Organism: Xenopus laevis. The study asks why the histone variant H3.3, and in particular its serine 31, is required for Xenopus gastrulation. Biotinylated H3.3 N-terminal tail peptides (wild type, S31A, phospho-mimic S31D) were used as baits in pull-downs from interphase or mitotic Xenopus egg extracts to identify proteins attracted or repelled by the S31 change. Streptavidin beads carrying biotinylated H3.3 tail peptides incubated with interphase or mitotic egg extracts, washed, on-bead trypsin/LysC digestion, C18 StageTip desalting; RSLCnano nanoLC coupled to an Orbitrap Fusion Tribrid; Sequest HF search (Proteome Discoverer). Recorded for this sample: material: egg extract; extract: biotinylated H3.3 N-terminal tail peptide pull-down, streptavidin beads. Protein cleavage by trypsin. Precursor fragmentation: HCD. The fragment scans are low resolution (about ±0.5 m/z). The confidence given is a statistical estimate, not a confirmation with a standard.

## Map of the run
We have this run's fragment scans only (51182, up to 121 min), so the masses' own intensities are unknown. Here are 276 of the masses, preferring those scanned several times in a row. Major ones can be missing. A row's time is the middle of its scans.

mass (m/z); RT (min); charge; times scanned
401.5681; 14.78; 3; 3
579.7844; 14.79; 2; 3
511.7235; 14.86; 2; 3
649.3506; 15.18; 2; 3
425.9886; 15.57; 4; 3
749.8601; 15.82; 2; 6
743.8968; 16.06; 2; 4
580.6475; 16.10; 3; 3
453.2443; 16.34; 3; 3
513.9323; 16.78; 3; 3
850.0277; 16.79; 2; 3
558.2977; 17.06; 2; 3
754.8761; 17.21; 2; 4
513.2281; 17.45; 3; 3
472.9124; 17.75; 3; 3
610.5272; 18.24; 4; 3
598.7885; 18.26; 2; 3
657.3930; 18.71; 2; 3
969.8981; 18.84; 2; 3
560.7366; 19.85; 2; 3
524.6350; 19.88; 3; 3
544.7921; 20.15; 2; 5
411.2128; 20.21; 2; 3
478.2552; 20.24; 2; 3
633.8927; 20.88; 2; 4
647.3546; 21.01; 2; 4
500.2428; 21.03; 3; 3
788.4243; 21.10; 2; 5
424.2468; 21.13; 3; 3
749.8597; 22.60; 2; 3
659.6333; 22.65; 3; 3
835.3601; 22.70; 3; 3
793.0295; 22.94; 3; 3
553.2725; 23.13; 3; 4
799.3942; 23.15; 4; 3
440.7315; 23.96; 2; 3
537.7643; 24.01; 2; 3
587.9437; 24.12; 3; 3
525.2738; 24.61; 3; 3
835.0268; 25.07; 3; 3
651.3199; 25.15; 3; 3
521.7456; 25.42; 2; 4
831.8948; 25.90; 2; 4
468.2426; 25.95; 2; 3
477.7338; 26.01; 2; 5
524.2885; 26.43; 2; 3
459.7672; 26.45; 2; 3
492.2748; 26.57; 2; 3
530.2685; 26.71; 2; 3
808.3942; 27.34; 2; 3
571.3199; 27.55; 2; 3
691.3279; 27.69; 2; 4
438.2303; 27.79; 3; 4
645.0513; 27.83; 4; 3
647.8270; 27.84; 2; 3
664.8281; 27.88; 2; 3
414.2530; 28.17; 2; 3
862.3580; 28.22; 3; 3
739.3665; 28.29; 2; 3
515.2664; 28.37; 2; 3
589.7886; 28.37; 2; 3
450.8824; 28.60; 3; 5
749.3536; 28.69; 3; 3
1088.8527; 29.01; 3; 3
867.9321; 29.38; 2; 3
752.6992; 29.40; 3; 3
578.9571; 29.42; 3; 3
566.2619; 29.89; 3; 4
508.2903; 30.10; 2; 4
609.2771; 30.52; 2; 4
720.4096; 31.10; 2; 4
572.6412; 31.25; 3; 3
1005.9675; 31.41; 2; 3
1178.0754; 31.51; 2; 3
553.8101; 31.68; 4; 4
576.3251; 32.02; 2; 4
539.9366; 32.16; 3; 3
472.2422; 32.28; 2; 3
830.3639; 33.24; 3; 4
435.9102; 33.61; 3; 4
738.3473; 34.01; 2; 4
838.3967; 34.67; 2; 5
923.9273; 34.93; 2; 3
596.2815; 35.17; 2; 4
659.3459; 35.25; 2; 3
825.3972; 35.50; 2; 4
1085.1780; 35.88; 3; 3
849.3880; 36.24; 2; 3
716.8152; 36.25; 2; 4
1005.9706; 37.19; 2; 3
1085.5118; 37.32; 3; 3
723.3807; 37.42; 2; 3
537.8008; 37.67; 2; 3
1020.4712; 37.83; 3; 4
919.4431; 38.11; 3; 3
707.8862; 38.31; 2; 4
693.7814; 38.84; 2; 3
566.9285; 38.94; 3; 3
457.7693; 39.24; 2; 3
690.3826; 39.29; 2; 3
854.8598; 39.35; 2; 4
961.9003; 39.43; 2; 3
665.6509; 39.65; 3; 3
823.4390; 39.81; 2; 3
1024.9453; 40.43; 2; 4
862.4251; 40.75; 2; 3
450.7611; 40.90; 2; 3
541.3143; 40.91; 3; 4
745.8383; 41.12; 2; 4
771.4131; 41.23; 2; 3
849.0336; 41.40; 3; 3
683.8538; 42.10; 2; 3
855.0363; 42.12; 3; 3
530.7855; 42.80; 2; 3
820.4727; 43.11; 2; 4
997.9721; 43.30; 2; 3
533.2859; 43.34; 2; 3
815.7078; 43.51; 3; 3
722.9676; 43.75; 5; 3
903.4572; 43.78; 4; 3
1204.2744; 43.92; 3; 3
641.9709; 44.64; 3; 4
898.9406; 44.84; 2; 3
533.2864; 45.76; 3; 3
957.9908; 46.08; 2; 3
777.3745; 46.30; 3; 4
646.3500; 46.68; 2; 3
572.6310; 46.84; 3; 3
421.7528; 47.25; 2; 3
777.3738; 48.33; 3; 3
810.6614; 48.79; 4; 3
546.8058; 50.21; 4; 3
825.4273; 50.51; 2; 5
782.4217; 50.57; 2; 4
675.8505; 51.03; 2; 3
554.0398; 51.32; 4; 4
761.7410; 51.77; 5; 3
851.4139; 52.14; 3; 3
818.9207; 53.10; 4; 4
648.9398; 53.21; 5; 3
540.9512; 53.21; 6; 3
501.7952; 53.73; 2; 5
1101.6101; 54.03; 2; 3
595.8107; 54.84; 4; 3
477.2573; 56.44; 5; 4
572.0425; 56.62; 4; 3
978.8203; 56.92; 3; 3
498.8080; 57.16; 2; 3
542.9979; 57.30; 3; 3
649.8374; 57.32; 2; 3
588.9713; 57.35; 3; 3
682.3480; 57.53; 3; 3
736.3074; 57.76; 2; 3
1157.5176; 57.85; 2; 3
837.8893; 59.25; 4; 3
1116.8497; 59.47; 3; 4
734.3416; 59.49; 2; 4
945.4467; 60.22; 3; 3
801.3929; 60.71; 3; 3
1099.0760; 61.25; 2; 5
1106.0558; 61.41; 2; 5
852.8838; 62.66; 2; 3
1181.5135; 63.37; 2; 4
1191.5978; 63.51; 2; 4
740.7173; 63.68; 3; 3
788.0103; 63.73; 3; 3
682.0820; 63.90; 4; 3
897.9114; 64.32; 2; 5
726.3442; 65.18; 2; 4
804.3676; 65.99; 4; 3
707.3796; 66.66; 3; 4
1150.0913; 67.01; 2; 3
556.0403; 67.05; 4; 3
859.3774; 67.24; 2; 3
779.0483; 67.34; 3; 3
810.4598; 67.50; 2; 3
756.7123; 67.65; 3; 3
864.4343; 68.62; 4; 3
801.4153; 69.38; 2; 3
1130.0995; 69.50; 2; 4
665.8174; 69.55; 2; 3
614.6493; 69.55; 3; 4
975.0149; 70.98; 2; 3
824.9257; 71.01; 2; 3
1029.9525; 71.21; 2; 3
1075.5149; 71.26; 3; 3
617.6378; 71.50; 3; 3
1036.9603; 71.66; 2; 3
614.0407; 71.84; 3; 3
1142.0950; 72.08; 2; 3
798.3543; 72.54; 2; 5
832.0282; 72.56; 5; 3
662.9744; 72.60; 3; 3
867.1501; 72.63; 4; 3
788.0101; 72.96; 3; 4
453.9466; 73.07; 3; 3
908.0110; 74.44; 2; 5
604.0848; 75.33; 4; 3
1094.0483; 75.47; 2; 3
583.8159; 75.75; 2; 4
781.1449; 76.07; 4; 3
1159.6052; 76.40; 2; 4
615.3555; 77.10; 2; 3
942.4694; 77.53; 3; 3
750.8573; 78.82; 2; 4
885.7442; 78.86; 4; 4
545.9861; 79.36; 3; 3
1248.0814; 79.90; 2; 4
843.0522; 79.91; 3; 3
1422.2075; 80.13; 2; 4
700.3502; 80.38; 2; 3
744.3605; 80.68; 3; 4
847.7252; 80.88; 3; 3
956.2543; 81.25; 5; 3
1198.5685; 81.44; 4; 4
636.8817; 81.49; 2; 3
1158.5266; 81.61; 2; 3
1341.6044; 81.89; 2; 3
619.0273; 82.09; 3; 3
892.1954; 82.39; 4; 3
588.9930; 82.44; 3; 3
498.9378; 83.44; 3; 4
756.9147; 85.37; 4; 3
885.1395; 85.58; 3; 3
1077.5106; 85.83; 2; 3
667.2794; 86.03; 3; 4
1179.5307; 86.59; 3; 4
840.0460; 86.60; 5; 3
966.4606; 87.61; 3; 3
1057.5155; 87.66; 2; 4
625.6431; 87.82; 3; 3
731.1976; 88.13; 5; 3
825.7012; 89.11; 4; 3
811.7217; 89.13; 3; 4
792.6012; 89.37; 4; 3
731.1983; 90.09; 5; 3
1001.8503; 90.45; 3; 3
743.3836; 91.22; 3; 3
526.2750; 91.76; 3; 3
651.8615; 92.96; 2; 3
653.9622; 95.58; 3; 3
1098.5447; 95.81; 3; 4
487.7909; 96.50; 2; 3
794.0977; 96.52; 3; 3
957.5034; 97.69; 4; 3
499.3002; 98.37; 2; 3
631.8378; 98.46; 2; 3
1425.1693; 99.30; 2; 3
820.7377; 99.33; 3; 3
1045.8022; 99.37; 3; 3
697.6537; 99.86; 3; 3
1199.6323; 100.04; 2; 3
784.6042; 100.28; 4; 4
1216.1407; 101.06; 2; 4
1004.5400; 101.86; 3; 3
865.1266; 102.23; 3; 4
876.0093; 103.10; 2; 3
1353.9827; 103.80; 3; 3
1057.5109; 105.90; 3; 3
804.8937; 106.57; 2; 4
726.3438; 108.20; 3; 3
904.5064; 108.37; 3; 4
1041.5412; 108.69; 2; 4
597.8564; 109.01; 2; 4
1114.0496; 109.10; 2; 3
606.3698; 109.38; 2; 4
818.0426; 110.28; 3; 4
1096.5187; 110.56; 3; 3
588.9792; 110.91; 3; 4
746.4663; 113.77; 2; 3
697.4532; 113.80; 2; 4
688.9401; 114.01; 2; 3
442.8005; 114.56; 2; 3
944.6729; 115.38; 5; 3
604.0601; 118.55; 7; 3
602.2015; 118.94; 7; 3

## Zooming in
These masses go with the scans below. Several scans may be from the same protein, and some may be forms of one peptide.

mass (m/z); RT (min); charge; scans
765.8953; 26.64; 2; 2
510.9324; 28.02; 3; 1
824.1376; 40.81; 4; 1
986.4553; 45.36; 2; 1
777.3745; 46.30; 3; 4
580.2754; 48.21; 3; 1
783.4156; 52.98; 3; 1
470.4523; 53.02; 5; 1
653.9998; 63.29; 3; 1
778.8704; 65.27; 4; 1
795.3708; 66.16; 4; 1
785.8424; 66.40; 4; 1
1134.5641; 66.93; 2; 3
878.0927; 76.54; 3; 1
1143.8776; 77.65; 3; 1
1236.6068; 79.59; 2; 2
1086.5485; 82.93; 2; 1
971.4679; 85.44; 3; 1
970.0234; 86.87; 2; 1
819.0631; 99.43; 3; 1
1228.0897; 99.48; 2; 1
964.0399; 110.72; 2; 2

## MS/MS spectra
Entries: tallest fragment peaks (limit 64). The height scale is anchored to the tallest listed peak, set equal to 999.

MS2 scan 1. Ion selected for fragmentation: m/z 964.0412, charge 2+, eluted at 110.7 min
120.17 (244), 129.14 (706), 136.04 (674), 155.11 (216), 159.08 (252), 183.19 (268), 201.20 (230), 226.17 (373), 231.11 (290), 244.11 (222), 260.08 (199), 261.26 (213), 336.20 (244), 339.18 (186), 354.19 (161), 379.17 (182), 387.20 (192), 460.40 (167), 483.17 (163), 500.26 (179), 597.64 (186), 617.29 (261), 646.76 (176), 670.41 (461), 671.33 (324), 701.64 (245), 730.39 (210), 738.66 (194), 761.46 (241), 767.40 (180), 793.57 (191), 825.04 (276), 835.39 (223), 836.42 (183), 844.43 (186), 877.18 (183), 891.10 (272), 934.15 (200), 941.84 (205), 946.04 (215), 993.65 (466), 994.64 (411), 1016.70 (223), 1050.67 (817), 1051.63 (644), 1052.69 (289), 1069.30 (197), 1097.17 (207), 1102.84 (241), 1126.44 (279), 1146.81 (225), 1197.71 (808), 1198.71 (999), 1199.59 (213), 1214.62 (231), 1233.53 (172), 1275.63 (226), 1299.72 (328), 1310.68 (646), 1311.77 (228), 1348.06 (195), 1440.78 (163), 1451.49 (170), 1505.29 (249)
Match: VMQEEIFGPLLPIVSVR
Confidence: 90%
Annotated peaks:
  1050.67 y10+
  1197.71 y11+
  1310.68 y12+
  1051.63 y10+ isotope
  993.65 y9+
  670.41 y6+
  231.11 b2+
  617.29 b5+
  120.17 immonium F
  1311.77 y12+ isotope
  730.39 b6+
  460.40 y4+

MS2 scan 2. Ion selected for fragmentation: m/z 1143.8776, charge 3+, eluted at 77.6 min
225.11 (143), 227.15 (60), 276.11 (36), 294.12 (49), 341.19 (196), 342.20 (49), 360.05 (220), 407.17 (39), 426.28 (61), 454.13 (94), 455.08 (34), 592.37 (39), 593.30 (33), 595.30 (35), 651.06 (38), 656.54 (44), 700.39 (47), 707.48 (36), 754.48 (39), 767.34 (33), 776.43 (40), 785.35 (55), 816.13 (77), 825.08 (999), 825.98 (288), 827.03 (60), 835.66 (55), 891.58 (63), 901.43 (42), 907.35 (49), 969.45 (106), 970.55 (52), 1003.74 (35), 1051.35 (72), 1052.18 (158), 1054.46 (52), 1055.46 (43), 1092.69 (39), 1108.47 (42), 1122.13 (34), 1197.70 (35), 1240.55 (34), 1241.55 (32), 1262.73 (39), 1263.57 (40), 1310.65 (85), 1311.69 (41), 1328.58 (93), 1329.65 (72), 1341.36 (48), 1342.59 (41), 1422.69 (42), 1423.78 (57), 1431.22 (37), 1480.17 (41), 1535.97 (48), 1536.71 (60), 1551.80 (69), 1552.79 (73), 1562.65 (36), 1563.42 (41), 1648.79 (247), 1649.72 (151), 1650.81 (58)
Match: SHC(diox)IAEVEKDAIPENLPPLTADFAEDKDVCK
Confidence: 40%
Annotated peaks:
  825.08 y15++
  1648.79 y15+
  360.05 b3+
  1649.72 y15+ isotope
  225.11 b2+
  454.13 y8++
  1328.58 b12+
  1310.65 b12-H2O+
  1552.79 y14+ isotope
  1551.80 y14+
  891.58 b16++
  1536.71 b14-H2O+
  1054.46 y9+
  907.35 y8+
  1535.97 y28++
  1055.46 y9+ isotope
  901.43 b8+
  1311.69 b12-H2O+ isotope
  776.43 y14++
  592.37 y5+
  707.48 y6+
  1122.13 b21-H2O++
  1240.55 y11+
  1241.55 y11+ isotope

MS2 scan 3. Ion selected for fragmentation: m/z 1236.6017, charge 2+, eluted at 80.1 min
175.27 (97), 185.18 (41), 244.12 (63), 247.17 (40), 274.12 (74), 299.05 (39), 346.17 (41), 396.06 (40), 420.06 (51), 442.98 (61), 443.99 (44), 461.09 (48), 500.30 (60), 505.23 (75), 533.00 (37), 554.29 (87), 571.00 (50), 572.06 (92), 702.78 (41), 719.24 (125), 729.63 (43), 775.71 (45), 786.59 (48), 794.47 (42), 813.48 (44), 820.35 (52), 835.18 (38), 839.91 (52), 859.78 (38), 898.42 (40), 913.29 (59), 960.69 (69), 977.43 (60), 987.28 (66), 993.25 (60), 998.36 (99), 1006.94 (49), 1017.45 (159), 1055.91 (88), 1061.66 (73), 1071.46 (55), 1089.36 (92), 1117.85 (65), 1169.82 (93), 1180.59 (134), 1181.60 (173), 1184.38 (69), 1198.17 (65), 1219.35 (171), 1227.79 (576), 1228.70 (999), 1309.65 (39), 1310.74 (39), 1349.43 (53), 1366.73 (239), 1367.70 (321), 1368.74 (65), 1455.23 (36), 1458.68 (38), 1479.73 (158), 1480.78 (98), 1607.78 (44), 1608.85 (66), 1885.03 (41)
Match: QNCDQFEKLGEYGFQNALIVR
Confidence: 99%
Annotated peaks:
  1227.79 precursor-H2O++
  1366.73 y12+
  1017.45 y9+
  1479.73 y13+
  1180.59 y10+
  719.24 b6-NH3+
  1480.78 y13+ isotope
  175.27 y1+
  1089.36 b9-NH3+
  572.06 b5-NH3+
  554.29 y5-NH3+
  274.12 y2+
  960.69 y8+
  442.98 b4-H2O+
  500.30 y4+
  993.25 b8+
  571.00 b5-H2O+
  461.09 b4+
  813.48 y7+
  1607.78 y14+
  346.17 b3+
  1309.65 y11+
  1310.74 y11+ isotope

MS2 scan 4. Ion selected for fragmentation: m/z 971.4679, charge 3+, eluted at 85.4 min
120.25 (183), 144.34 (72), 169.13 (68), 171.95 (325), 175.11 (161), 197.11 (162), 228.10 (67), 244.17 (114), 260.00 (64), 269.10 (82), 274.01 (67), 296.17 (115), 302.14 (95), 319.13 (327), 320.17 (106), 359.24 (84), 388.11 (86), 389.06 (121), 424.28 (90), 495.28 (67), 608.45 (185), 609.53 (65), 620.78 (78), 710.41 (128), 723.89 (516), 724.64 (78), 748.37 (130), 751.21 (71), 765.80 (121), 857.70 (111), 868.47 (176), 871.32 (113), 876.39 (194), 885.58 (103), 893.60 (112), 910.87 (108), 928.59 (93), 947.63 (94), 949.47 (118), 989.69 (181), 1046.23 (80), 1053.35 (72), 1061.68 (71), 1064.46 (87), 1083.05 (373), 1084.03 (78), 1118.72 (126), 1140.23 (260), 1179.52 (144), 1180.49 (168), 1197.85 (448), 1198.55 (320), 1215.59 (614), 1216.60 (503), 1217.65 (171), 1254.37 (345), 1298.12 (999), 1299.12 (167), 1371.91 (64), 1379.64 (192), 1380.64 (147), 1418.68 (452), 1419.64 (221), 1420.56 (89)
Match: NGFSLDDGELRSYQDPGNAQFLEAIR
Confidence: 50%
Next best: NGFSLDDGEIRSYQDPGNAQFLEAIR 50%
Leucine and isoleucine cannot be told apart here.
Annotated peaks (top candidate):
  1298.12 y23++
  1215.59 y11+
  1216.60 y11+ isotope
  1197.85 y21++
  1254.37 y22++
  319.13 b3+
  171.95 b2+
  1198.55 y11-NH3+
  1140.23 y20++
  876.39 y7+
  608.45 y11++
  989.69 y17++
  175.11 y1+
  748.37 y6+
  389.06 b4-NH3+
  302.14 b3-NH3+
  947.63 y8+
  388.11 b4-H2O+
  359.24 y3+
  1061.68 y9+
  260.00 b5++

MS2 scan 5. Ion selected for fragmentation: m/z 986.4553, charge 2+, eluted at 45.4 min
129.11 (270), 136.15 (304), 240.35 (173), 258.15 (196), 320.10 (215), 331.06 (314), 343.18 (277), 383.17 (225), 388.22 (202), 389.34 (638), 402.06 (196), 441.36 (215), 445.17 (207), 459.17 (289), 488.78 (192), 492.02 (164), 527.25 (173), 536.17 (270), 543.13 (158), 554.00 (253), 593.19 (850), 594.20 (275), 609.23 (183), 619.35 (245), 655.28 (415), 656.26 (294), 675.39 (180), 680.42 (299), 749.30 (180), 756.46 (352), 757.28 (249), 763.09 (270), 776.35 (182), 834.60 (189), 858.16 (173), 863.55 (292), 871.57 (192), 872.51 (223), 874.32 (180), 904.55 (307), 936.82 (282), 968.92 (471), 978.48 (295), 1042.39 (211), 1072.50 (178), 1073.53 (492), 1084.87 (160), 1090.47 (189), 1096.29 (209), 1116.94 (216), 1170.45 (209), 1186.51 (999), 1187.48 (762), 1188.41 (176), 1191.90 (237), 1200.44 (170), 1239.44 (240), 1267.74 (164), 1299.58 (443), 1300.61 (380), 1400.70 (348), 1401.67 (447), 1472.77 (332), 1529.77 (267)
Match: IGGDTGATINSNDYGFGGQK
Confidence: 99%
Annotated peaks:
  1186.51 y11+
  593.19 y6+
  1187.48 y11+ isotope
  389.34 y4+
  1299.58 y12+
  655.28 b8-H2O+
  1300.61 y12+ isotope
  756.46 y7+
  1400.70 y13+
  136.15 immonium Y
  343.18 b4+
  594.20 y6+ isotope
  129.11 y1-H2O+
  536.17 y5+
  872.51 a10+
  258.15 y2-NH3+
  1072.50 y10+

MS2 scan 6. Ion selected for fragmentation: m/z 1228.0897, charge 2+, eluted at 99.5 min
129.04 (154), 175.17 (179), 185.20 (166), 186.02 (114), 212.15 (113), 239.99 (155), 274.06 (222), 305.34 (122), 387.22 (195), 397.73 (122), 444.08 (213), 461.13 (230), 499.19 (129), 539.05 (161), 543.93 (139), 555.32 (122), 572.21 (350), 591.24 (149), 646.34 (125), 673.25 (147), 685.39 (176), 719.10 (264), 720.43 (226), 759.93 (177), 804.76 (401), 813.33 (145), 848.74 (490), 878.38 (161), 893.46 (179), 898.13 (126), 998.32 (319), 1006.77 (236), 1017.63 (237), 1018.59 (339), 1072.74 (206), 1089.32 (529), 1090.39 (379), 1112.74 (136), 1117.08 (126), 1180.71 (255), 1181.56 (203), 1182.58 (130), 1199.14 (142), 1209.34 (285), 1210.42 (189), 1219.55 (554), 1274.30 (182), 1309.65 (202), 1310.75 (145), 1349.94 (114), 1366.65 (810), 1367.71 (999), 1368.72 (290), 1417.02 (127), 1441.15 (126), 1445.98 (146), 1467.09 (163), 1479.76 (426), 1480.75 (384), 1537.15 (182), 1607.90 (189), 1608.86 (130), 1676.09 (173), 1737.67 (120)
Against scan 3, the neutral mass is about 17.02 Da lighter. Recurring here: that scan's y2+, y7+, y9+, y10+, y11+, y12+, y13+ and y14+. Shifted by that mass: scan 3's b4+ to 444.08.
Match: (pyro)-QNCDQFEKLGEYGFQNALIVR
Confidence: 99%
Annotated peaks:
  1366.65 y12+
  1089.32 b9+
  1479.76 y13+
  804.76 y14++
  1480.75 y13+ isotope
  1090.39 b9+ isotope
  572.21 b5+
  719.10 b6+
  1180.71 y10+
  1017.63 y9+
  1006.77 y17++
  274.06 y2+
  444.08 b4+
  1181.56 y10+ isotope
  1309.65 y11+
  387.22 y3+
  1607.90 y14+
  175.17 y1+
  685.39 y6+
  1310.75 y11+ isotope
  813.33 y7+
  1608.86 y14+ isotope

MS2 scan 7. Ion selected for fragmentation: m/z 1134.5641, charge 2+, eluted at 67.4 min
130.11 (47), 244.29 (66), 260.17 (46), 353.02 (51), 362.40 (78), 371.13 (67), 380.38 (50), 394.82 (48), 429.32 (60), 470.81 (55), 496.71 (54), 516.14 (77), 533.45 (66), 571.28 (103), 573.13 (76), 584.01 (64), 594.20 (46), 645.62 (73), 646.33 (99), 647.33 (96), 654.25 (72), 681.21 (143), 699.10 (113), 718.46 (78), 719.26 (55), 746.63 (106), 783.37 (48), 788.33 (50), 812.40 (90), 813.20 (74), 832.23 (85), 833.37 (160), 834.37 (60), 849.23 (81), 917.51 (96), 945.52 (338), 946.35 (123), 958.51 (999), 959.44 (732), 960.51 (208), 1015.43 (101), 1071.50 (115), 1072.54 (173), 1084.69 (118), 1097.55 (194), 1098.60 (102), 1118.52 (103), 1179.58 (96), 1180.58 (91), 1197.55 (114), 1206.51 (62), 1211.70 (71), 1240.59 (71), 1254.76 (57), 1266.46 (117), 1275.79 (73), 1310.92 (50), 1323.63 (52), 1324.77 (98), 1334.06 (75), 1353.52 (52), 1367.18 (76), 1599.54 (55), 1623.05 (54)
Match: LFTFHADIC(triox)TLPDTEKQIK
Confidence: 85%
Annotated peaks:
  958.51 y8+
  959.44 y8+ isotope
  945.52 b8+
  946.35 b8+ isotope
  1071.50 y9+
  1197.55 b10+
  746.63 y6+
  646.33 b5+
  917.51 a8+
  1179.58 b10-H2O+
  812.40 b14++ or y14++
  832.23 b7+
  362.40 b3+
  1323.63 y11+
  130.11 y1-NH3+
  260.17 y2+

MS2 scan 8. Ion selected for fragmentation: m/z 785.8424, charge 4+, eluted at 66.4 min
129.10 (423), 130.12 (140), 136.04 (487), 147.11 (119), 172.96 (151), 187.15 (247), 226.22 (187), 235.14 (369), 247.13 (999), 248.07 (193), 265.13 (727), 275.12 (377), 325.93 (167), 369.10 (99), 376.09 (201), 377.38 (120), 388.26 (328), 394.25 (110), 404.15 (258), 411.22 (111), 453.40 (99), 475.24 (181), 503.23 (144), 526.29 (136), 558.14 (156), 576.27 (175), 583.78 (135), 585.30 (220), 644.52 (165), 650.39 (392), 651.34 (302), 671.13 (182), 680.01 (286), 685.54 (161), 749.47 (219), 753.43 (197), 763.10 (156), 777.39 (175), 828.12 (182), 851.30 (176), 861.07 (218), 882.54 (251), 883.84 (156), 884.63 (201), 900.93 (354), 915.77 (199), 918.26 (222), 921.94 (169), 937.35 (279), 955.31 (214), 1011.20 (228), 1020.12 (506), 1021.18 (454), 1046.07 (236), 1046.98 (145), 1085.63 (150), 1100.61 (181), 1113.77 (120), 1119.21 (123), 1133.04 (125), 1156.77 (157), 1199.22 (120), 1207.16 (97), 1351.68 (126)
Match: EYEATLEEC(diox)CAKDDPHACYSTVFDKLK
Confidence: 15%
Next best: EYEATLEECCAKDDPHAC(diox)YSTVFDKLK 15%
Localization is not certain.
Annotated peaks (top candidate):
  247.13 b4++
  265.13 a2+
  136.04 immonium Y
  129.10 y1-H2O+
  650.39 y5+
  275.12 b2-H2O+
  388.26 y3+
  937.35 y8+ or a8+
  404.15 b3-H2O+
  749.47 y6+
  861.07 y15-H2O++
  1100.61 y9+
  475.24 b4-H2O+
  576.27 b5-H2O+
  325.93 y5++
  503.23 y4+
  147.11 y1+
  394.25 a3+

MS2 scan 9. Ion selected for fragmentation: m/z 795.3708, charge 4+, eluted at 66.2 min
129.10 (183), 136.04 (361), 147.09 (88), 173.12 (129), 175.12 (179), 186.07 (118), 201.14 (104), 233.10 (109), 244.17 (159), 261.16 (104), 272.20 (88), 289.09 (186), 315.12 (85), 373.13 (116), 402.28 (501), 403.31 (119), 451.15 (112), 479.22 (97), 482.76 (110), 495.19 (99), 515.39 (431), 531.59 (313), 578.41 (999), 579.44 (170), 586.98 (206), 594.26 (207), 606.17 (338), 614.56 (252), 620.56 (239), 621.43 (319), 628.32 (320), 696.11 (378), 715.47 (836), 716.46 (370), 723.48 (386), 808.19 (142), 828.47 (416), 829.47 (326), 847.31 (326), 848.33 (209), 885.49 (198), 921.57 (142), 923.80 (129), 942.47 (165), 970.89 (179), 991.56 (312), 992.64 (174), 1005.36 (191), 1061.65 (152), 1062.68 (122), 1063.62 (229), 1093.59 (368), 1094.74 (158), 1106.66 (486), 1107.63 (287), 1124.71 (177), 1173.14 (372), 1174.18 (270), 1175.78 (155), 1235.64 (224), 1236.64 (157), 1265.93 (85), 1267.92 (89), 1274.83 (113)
Match: VGTRCCTKPESERM(ox)PC(triox)TEDYLSLILNR
Confidence: 15%
Next best: VGTRCC(triox)TKPESERM(ox)PCTEDYLSLILNR 10%; VGTRC(triox)CTKPESERM(ox)PCTEDYLSLILNR 10%
Localization is not certain.
Annotated peaks (top candidate):
  715.47 y6+
  402.28 y3+
  1106.66 y9+
  515.39 y4+
  828.47 y7+
  716.46 y6+ isotope
  136.04 immonium Y
  628.32 y5+
  991.56 y8+
  1107.63 y9+ isotope
  1235.64 y10+
  289.09 y2+
  129.10 a2+
  175.12 y1+
  992.64 y8+ isotope
  1236.64 y10+ isotope
  403.31 y3+ isotope
  272.20 y2-NH3+

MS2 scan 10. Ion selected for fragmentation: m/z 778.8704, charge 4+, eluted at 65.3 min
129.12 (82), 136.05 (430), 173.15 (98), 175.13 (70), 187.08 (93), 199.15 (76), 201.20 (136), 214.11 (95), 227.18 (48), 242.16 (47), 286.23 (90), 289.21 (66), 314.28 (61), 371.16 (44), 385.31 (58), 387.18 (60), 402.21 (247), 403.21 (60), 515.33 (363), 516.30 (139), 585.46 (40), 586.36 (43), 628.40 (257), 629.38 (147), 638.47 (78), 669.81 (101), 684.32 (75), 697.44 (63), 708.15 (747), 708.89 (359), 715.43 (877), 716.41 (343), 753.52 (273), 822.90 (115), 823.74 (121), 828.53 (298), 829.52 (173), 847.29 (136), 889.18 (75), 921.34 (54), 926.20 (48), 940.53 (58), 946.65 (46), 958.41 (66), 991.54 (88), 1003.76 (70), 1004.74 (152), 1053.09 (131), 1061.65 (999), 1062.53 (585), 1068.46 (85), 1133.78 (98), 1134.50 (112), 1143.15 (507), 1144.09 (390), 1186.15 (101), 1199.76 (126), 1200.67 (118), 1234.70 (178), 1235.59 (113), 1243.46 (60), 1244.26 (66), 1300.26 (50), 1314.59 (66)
Match: VGT(-h2o)RCCTKPESERM(ox)PCTEDYLSLILNR
Confidence: 20%
Next best: VGTRCCT(-h2o)KPESERM(ox)PCTEDYLSLILNR 20%; VGTRCCTKPESERM(ox)PCT(-h2o)EDYLSLILNR 10%; VGTRCCTKPES(-h2o)ERM(ox)PCTEDYLSLILNR 10%
Localization is not certain.
Annotated peaks (top candidate):
  1061.65 b19++
  715.43 y6+
  708.15 b19+++
  1143.15 b20++
  136.05 immonium Y
  515.33 y4+
  716.41 y6+ isotope
  828.53 y7+
  628.40 y5+
  402.21 y3+
  829.52 y7+ isotope
  516.30 y4+ isotope
  1199.76 b21++
  669.81 b18+++
  991.54 y8+
  129.12 a2+
  175.13 y1+
  289.21 y2+
  958.41 y24+++
  697.44 y6-H2O+
  403.21 y3+ isotope

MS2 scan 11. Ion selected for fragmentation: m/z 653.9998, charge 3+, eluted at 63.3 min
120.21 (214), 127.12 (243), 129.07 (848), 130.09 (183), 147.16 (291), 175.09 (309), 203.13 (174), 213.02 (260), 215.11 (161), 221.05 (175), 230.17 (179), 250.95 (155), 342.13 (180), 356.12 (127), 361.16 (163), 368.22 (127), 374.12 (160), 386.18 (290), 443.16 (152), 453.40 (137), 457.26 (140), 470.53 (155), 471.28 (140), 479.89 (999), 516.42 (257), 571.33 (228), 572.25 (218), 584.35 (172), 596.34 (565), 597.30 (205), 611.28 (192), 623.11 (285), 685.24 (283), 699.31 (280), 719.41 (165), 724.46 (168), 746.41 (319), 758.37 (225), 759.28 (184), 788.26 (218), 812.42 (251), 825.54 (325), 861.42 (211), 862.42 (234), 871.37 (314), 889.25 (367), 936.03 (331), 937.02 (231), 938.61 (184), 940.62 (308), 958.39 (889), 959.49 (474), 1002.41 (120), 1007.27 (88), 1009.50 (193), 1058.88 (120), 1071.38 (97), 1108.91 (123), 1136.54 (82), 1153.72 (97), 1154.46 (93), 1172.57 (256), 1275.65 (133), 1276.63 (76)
Against scan 7, the neutral mass is about 308.14 Da lighter. Shared peaks include that scan's y6+, y8+ and y9+. Moved by the same mass: that scan's b10+ to 889.25 (b8+ here).
Match: TFHADICTLPDTEKQIK
Confidence: 99%
Annotated peaks:
  479.89 y8++
  958.39 y8+
  129.07 y1-H2O+
  959.49 y8+ isotope
  889.25 b8+
  746.41 y6+
  871.37 b8-H2O+
  147.16 y1+
  386.18 b3+
  685.24 b6+
  516.42 y4+
  1172.57 y10+
  788.26 b7+
  120.21 immonium F
  861.42 y7+
  221.05 a2+
  457.26 b4+
  1275.65 y11+
  368.22 b3-H2O+
  1002.41 b9+
  1071.38 y9+
  1276.63 y11+ isotope

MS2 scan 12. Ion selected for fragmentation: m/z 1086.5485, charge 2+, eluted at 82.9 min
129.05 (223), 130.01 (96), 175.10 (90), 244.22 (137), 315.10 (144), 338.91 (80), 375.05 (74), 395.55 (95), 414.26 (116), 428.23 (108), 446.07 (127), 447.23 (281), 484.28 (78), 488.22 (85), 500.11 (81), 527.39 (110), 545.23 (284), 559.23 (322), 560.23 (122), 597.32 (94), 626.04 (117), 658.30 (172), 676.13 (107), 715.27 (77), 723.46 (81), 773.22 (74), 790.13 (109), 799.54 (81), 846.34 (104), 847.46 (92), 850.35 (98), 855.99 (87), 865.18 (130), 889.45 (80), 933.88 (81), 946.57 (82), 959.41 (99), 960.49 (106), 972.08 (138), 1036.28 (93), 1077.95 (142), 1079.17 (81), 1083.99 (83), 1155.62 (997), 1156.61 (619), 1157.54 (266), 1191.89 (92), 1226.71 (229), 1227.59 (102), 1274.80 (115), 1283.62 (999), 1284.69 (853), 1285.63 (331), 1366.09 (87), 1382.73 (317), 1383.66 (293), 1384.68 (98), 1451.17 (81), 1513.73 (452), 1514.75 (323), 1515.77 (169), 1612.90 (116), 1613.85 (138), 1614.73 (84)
Match: unidentified

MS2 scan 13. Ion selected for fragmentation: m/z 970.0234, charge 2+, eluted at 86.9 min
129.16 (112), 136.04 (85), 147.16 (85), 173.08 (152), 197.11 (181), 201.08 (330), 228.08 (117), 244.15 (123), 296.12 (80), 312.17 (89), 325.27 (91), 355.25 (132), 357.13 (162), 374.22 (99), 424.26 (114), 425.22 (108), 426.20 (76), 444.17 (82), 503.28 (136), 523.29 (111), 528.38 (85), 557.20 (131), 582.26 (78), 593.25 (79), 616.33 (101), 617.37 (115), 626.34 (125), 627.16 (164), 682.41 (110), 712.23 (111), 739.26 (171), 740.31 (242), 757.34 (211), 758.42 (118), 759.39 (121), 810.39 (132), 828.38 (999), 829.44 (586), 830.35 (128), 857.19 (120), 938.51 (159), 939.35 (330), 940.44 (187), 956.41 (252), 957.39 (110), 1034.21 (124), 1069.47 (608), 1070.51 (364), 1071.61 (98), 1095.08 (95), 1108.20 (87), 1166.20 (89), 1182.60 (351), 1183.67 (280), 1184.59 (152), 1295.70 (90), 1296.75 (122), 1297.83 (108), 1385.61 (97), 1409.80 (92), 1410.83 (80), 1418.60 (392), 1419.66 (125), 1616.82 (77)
Match: SLAEENLLLQPDLENLK
Confidence: 99%
Annotated peaks:
  828.38 y7+
  1069.47 y9+
  829.44 y7+ isotope
  1418.60 b13-H2O+
  1070.51 y9+ isotope
  1182.60 y10+
  201.08 b2+
  1183.67 y10+ isotope
  956.41 y8+
  740.31 b7-NH3+
  757.34 b7+
  739.26 b7-H2O+
  627.16 b6-NH3+
  357.13 y3-NH3+
  938.51 y8-H2O+
  173.08 a2+
  503.28 y4+
  810.39 y7-H2O+
  626.34 b6-H2O+
  244.15 a3+
  758.42 b7+ isotope
  957.39 y8+ isotope
  616.33 y5+
  374.22 y3+
  1409.80 y12+
  1295.70 y11+
  147.16 y1+
  1410.83 y12+ isotope

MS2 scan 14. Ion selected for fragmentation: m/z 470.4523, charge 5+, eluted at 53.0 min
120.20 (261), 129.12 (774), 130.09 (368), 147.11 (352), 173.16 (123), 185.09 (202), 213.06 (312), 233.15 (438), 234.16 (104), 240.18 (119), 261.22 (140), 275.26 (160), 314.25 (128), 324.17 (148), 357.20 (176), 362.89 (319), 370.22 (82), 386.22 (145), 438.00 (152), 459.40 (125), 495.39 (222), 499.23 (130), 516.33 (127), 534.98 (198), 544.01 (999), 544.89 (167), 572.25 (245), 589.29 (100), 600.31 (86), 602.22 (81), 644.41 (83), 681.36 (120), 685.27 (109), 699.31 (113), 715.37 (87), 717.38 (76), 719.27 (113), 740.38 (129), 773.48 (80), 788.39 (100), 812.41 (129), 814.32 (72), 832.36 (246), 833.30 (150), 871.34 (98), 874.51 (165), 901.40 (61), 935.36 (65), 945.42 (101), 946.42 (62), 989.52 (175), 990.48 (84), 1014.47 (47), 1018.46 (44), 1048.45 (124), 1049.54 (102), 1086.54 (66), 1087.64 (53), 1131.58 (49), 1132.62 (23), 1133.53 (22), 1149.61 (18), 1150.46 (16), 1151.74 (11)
Match: LFTFHADICTLPDTEKQIKK
Confidence: 99%
Annotated peaks:
  544.01 y9++
  129.12 y1-H2O+
  233.15 a2+
  147.11 y1+
  120.20 immonium F
  832.36 b7+
  495.39 y8++
  989.52 y8+
  874.51 y7+
  275.26 y2+
  438.00 y7++
  833.30 b7+ isotope
  324.17 b5++
  261.22 b2+
  516.33 y4+
  1048.45 b9+
  699.31 b6-H2O+
  1049.54 b9+ isotope
  945.42 b8+
  788.39 b14++
  600.31 y10++
  990.48 y8+ isotope
  644.41 y5+
  370.22 y3-H2O+
  773.48 y6+
  717.38 b6+
  814.32 b7-H2O+
  1086.54 y9+
  946.42 b8+ isotope
  1087.64 y9+ isotope
  1131.58 b10-H2O+
  1132.62 b10-H2O+ isotope
  1149.61 b10+
  1150.46 b10+ isotope

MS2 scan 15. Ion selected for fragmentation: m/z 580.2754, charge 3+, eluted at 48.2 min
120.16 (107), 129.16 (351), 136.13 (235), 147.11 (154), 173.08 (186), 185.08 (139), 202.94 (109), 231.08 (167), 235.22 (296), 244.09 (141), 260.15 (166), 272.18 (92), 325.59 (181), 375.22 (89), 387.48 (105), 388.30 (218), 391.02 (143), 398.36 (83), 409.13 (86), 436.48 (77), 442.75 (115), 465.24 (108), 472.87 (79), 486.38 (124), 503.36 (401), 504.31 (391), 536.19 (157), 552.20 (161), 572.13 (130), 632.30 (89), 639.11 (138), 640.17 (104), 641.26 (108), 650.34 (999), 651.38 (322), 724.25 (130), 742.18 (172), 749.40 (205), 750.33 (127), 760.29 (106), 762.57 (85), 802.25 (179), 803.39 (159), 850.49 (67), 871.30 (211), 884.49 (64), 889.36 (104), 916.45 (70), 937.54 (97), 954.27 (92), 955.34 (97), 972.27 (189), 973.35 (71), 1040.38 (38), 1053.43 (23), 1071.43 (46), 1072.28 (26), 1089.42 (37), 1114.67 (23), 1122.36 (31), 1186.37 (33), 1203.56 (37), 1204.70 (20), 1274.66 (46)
Match: DDPHACYSTVFDKLK
Confidence: 99%
Annotated peaks:
  650.34 y5+
  503.36 y4+
  129.16 y1-H2O+
  651.38 y5+ isotope
  136.13 immonium Y
  388.30 y3+
  871.30 b8-H2O+
  749.40 y6+
  802.25 b7+
  231.08 b2+
  260.15 y2+
  536.19 b5+
  147.11 y1+
  639.11 b6+
  750.33 y6+ isotope
  202.94 a2+
  465.24 b4+
  120.16 immonium F
  889.36 b8+
  937.54 y8+
  632.30 y5-H2O+
  375.22 y6++
  850.49 y7+
  1274.66 y11+
  1071.43 b10-H2O+
  1089.42 b10+
  1203.56 y10+
  1072.28 b10-H2O+ isotope
  1204.70 y10+ isotope

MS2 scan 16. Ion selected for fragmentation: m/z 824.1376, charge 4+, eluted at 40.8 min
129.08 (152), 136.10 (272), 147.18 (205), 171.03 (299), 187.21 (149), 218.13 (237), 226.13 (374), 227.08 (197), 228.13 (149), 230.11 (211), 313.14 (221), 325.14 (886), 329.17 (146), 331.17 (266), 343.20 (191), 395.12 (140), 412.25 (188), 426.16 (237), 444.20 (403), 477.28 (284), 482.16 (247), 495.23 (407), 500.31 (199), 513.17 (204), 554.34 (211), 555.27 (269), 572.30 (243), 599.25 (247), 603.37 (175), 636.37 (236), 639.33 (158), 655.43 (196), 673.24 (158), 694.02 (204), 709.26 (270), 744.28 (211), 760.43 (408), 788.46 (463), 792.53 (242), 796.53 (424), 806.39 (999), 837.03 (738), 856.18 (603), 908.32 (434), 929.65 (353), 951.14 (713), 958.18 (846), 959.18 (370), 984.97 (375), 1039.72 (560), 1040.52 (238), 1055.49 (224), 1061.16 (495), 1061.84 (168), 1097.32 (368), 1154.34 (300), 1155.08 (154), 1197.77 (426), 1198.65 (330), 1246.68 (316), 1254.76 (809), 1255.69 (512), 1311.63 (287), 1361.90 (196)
Match: IGGDTGATINSNDYGFGGQKRPLDDGDQPEAK
Confidence: 99%
Annotated peaks:
  325.14 b4-H2O+
  958.18 y18++
  1254.76 y23++
  837.03 y23+++
  951.14 y27+++ or b28+++
  856.18 y16++
  1039.72 y19++
  1061.16 y31+++
  908.32 y25+++ or b27+++
  1197.77 y22++
  444.20 y4+ or b5+
  1097.32 y20++
  929.65 y17++
  1154.34 y21++
  171.03 b2+
  136.10 immonium Y
  555.27 y5-NH3+ or b7-NH3+
  572.30 y5+ or b7+
  792.53 b16++
  218.13 y2+
  426.16 b5-H2O+ or y4-H2O+
  1055.49 b21++
  744.28 y7+
  554.34 b7-H2O+ or y5-H2O+
  147.18 y1+
  655.43 b8-H2O+
  1361.90 y25++ or b27++
  343.20 b4+
  639.33 y18+++
  673.24 b8+
  129.08 y1-H2O+
  329.17 y3-H2O+

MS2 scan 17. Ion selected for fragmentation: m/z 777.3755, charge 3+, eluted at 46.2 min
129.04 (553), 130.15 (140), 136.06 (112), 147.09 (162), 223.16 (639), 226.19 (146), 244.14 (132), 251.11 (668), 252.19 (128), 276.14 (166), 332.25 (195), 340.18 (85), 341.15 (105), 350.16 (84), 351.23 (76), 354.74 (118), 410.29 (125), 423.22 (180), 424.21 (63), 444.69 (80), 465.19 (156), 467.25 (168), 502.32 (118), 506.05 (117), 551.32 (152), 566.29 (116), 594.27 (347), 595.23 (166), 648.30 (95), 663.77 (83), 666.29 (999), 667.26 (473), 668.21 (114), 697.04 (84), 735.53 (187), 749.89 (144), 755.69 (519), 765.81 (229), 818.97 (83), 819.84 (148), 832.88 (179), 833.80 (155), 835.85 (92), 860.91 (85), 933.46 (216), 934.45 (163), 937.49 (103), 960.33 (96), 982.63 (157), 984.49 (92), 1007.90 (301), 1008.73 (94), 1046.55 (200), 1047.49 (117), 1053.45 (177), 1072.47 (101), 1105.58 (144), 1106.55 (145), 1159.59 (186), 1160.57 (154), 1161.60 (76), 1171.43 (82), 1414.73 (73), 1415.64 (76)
Match: HLVDEPQNLIKQNC(diox)DQFEK
Confidence: 85%
Annotated peaks:
  666.29 y5+
  251.11 b2+
  223.16 a2+
  129.04 y1-H2O+
  667.26 y5+ isotope
  594.27 b5+
  765.81 b13++
  933.46 b8+ or y15++
  1046.55 b9+
  332.25 b3-H2O+
  1159.59 b10+
  423.22 y3+
  832.88 b14++
  467.25 b8++
  276.14 y2+
  595.23 b5+ isotope
  147.09 y1+
  465.19 b4+
  1160.57 b10+ isotope
  551.32 y4+
  410.29 b7++
  1047.49 b9+ isotope
  566.29 a5+
  648.30 y5-H2O+
  350.16 b3+
  1171.43 y9+
  1415.64 b12+
  424.21 y3+ isotope

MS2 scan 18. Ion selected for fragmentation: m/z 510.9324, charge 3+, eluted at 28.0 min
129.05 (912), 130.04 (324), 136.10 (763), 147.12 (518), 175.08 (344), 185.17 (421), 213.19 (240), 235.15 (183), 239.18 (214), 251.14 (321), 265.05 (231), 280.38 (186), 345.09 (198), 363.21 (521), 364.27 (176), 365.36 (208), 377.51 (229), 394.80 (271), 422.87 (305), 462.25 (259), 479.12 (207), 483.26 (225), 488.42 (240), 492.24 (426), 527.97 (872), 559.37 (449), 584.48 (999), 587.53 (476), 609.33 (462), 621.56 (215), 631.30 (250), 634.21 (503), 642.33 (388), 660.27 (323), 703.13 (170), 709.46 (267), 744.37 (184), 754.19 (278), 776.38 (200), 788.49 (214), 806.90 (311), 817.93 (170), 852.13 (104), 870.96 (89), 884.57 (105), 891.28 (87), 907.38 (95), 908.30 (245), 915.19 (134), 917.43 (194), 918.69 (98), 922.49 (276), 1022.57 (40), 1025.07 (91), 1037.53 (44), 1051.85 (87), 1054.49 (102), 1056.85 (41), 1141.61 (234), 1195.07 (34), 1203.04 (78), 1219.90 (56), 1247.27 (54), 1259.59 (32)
Match: LC(triox)VLHEKTPVSEK
Confidence: 90%
Annotated peaks:
  584.48 y10++
  129.05 y1-H2O+
  527.97 y9++
  363.21 y3+
  147.12 y1+
  634.21 y11++
  559.37 y5+
  660.27 y6+
  422.87 y11+++
  394.80 y7++
  709.46 y12++
  462.25 y4+
  265.05 b2+
  239.18 b4++
  788.49 y7+
  345.09 y3-H2O+
  917.43 y8+
  280.38 y5++
  364.27 y3+ isotope
  1054.49 y9+
  1037.53 y9-NH3+

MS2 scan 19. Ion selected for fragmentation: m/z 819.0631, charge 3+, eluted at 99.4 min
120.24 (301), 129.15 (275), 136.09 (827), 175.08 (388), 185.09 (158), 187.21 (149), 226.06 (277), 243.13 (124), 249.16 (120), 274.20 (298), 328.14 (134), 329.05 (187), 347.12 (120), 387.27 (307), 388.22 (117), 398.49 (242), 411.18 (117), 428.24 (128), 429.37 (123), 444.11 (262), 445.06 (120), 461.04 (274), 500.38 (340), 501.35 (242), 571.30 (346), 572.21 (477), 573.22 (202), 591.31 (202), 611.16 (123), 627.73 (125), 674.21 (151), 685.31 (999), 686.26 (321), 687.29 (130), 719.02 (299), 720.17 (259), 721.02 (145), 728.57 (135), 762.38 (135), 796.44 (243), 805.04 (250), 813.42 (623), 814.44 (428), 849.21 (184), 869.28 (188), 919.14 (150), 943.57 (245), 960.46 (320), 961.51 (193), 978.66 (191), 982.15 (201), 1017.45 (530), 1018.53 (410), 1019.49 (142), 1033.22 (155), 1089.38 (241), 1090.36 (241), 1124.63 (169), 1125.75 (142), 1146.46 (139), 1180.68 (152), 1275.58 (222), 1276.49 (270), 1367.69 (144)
Same neutral mass as scan 6, in a different charge state and at about the same time. Shared peaks include scan 6's b9+, y1+, y2+, y3+, y6+, y7+, y9+ and y10+.
Match: (pyro)-QNCDQFEKLGEYGFQNALIVR
Confidence: 99%
Annotated peaks:
  685.31 y6+
  136.09 immonium Y
  813.42 y7+
  1017.45 y9+
  572.21 b5+
  1018.53 y9+ isotope
  175.08 y1+
  571.30 y5+
  500.38 y4+
  686.26 y6+ isotope
  960.46 y8+
  387.27 y3+
  120.24 immonium F
  719.02 b6+
  274.20 y2+
  226.06 b2+
  444.11 b4+
  796.44 y7-NH3+
  1089.38 b9+
  1275.58 b11+
  573.22 b5+ isotope
  591.31 y10++
  961.51 y8+ isotope
  978.66 b17++
  869.28 y15++
  329.05 b3+
  1180.68 y10+
  1146.46 b10+

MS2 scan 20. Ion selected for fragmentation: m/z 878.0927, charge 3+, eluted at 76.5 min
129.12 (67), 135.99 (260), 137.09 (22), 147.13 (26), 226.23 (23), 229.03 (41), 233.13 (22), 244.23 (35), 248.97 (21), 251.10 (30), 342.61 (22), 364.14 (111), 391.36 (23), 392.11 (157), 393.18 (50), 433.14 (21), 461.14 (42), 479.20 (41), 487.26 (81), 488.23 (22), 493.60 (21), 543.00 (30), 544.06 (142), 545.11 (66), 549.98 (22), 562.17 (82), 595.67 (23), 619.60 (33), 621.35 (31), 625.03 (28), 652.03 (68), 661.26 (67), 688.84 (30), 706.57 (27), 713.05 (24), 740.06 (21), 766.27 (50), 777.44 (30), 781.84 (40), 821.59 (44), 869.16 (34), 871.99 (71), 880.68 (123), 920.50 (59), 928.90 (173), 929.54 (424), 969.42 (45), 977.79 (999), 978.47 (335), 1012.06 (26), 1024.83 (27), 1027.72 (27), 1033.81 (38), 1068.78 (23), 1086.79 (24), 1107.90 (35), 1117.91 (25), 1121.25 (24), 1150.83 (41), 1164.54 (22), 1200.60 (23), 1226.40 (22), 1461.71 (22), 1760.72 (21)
Match: (ac)-ADYSTVPPPNSGAGVNDAFKDALQR
Confidence: 90%
Annotated peaks:
  977.79 y19++
  135.99 immonium Y
  928.90 y18++
  392.11 b3+
  880.68 y17++
  364.14 a3+
  562.17 b5-H2O+
  487.26 y4+
  661.26 b6-H2O+
  393.18 b3+ isotope
  461.14 b4-H2O+
  479.20 b4+
  229.03 b2+
  244.23 y4++
  1121.25 y22++
  1461.71 y14+
  488.23 y4+ isotope

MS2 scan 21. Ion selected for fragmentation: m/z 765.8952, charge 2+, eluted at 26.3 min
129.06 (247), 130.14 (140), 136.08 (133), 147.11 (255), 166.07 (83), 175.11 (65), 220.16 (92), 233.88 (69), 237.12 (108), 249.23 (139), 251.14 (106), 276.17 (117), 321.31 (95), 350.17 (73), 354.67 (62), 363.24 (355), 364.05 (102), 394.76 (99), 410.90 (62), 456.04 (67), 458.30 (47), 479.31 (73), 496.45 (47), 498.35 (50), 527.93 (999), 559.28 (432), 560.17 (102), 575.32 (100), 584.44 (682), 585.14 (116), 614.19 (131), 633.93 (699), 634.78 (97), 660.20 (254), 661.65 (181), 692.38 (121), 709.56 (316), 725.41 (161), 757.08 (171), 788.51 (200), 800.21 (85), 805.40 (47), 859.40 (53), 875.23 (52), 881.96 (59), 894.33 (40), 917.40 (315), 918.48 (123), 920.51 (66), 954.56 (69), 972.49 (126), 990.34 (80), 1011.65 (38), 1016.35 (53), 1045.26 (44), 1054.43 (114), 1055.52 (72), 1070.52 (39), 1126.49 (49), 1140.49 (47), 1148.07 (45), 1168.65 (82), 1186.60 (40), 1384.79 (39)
The same neutral mass as scan 18, at another charge, but 2 min earlier. The peaks in common include scan 18's y7+, y7++, y8+, y9+, y9++, y10++, y11++ and y12++.
Match: LC(triox)VLHEKTPVSEK
Confidence: 90%
Annotated peaks:
  527.93 y9++
  633.93 y11++
  584.44 y10++
  559.28 y5+
  363.24 y3+
  709.56 y12++
  917.40 y8+
  147.11 y1+
  660.20 y6+
  129.06 y1-H2O+
  788.51 y7+
  757.08 precursor-H2O++
  725.41 b6-H2O+
  614.19 b5+
  972.49 b8+
  918.48 y8+ isotope
  276.17 y2+
  1054.43 y9+
  237.12 a2+
  560.17 y5+ isotope
  575.32 y10-H2O++
  394.76 y7++
  1168.65 b10+
  1055.52 y9+ isotope
  954.56 b8-H2O+
  1384.79 b12+

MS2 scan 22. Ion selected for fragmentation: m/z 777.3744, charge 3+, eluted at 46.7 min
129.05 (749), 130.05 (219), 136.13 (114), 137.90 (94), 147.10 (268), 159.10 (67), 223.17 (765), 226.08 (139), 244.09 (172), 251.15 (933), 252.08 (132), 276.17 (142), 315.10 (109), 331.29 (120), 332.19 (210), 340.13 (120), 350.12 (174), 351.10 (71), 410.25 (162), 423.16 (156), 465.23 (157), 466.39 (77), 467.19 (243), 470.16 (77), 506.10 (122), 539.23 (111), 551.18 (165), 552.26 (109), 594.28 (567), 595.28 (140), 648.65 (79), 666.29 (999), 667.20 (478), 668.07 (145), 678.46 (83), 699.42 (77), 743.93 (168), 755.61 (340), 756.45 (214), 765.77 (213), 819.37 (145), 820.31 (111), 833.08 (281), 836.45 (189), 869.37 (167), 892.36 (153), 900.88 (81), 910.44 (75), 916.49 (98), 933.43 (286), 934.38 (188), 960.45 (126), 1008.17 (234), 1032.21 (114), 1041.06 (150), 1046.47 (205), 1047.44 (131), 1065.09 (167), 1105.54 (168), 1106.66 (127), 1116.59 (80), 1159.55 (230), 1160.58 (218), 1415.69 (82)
The same precursor as scan 17. Recurring here: scan 17's b12+, b13++, b14++, y1+, y2+, y3+, y4+ and y5+.
Match: HLVDEPQNLIKQNC(diox)DQFEK
Confidence: 85%
Annotated peaks:
  666.29 y5+
  251.15 b2+
  223.17 a2+
  129.05 y1-H2O+
  594.28 b5+
  667.20 y5+ isotope
  933.43 b8+ or y15++
  833.08 b14++
  147.10 y1+
  1159.55 b10+
  765.77 b13++
  332.19 b3-H2O+
  1046.47 b9+
  350.12 b3+
  869.37 y14++
  551.18 y4+
  410.25 b7++
  465.23 b4+
  423.16 y3+
  819.37 b7+
  276.17 y2+
  595.28 b5+ isotope
  1047.44 b9+ isotope
  916.49 b8-NH3+
  1415.69 b12+

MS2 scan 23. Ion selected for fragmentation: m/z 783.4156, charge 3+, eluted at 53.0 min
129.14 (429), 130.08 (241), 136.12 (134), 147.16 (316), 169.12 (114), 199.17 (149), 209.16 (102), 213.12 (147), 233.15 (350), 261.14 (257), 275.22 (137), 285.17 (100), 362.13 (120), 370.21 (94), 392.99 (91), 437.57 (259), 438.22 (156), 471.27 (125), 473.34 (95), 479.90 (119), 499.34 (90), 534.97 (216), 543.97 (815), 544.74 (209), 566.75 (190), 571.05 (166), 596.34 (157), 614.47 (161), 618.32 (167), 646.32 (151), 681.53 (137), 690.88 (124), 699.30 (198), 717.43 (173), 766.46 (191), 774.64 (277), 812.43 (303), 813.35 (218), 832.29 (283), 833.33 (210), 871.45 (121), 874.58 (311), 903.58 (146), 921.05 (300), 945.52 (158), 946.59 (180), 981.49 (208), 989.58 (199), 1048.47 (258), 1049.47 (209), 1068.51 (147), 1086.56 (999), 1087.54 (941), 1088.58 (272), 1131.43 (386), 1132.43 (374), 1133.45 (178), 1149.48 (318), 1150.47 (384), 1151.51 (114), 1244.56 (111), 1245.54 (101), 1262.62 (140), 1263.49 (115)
Same neutral mass as scan 14, at another charge and at about the same time. Recurring here: scan 14's b9+, b10+, y1+, y2+, y7+, y8+, y9+ and y9++.
Match: LFTFHADICTLPDTEKQIKK
Confidence: 99%
Annotated peaks:
  1086.56 y9+
  543.97 y9++
  129.14 y1-H2O+
  233.15 a2+
  1149.48 b10+
  147.16 y1+
  874.58 y7+
  832.29 b7+
  1048.47 b9+
  261.14 b2+
  1049.47 b9+ isotope
  989.58 y8+
  699.30 b6-H2O+
  717.43 b6+
  618.32 a5+
  945.52 b8+
  646.32 b5+
  1262.62 b11+
  275.22 y2+
  362.13 b3+
  1263.49 b11+ isotope
  1244.56 b11-H2O+
  1245.54 b11-H2O+ isotope
  473.34 b8++
  370.21 y3-H2O+
  499.34 y4-NH3+

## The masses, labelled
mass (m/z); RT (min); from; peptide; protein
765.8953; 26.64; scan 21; LC(triox)VLHEKTPVSEK; ALB of Bos taurus, a contaminant
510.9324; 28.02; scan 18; LC(triox)VLHEKTPVSEK; ALB of Bos taurus, a contaminant
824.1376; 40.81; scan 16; IGGDTGATINSNDYGFGGQKRPLDDGDQPEAK; fubp1.L
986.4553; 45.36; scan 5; IGGDTGATINSNDYGFGGQK; fubp1.L
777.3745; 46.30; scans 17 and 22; HLVDEPQNLIKQNC(diox)DQFEK; ALB of Bos taurus, a contaminant
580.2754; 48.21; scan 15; DDPHACYSTVFDKLK; ALB of Bos taurus, a contaminant
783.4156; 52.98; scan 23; LFTFHADICTLPDTEKQIKK; ALB of Bos taurus, a contaminant
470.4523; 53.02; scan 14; LFTFHADICTLPDTEKQIKK; ALB of Bos taurus, a contaminant
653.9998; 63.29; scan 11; TFHADICTLPDTEKQIK; ALB of Bos taurus, a contaminant
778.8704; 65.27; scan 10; VGT(-h2o)RCCTKPESERM(ox)PCTEDYLSLILNR (only a guess); ALB of Bos taurus, a contaminant, if the peptide is right
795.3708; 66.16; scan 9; VGTRCCTKPESERM(ox)PC(triox)TEDYLSLILNR (only a guess); ALB of Bos taurus, a contaminant, if the peptide is right
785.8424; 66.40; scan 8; EYEATLEEC(diox)CAKDDPHACYSTVFDKLK (only a guess); ALB of Bos taurus, a contaminant, if the peptide is right
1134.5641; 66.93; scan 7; LFTFHADIC(triox)TLPDTEKQIK; ALB of Bos taurus, a contaminant
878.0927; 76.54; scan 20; (ac)-ADYSTVPPPNSGAGVNDAFKDALQR; fubp1.L
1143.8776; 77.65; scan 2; SHC(diox)IAEVEKDAIPENLPPLTADFAEDKDVCK (only a guess); ALB of Bos taurus, a contaminant, if the peptide is right
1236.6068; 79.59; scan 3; QNCDQFEKLGEYGFQNALIVR; ALB of Bos taurus, a contaminant
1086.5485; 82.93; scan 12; unassigned; -
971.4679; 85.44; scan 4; NGFSLDDGELRSYQDPGNAQFLEAIR (I or L uncertain); nsfl1c.L
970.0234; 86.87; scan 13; SLAEENLLLQPDLENLK; vps37b.L
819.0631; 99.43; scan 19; (pyro)-QNCDQFEKLGEYGFQNALIVR; ALB of Bos taurus, a contaminant
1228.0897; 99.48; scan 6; (pyro)-QNCDQFEKLGEYGFQNALIVR; ALB of Bos taurus, a contaminant
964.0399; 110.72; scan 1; VMQEEIFGPLLPIVSVR; aldh3a2.S

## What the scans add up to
- Scans 3, 6, 7, 11, 14, 15, 17, 18, 19, 21, 22 and 23: 7 peptides of Albumin (ALB, P02769, Bos taurus), a common contaminant. These scans cover residues 387-433, 483-495 and 529-548 of its 607 residues. Scans 2, 8, 9 and 10 may belong here too.
- Scans 5, 16 and 20: 3 peptides of Far upstream element-binding protein 1 (fubp1.L, Q6IRB9). These scans cover residues 2-26 and 34-65 of its 653 residues.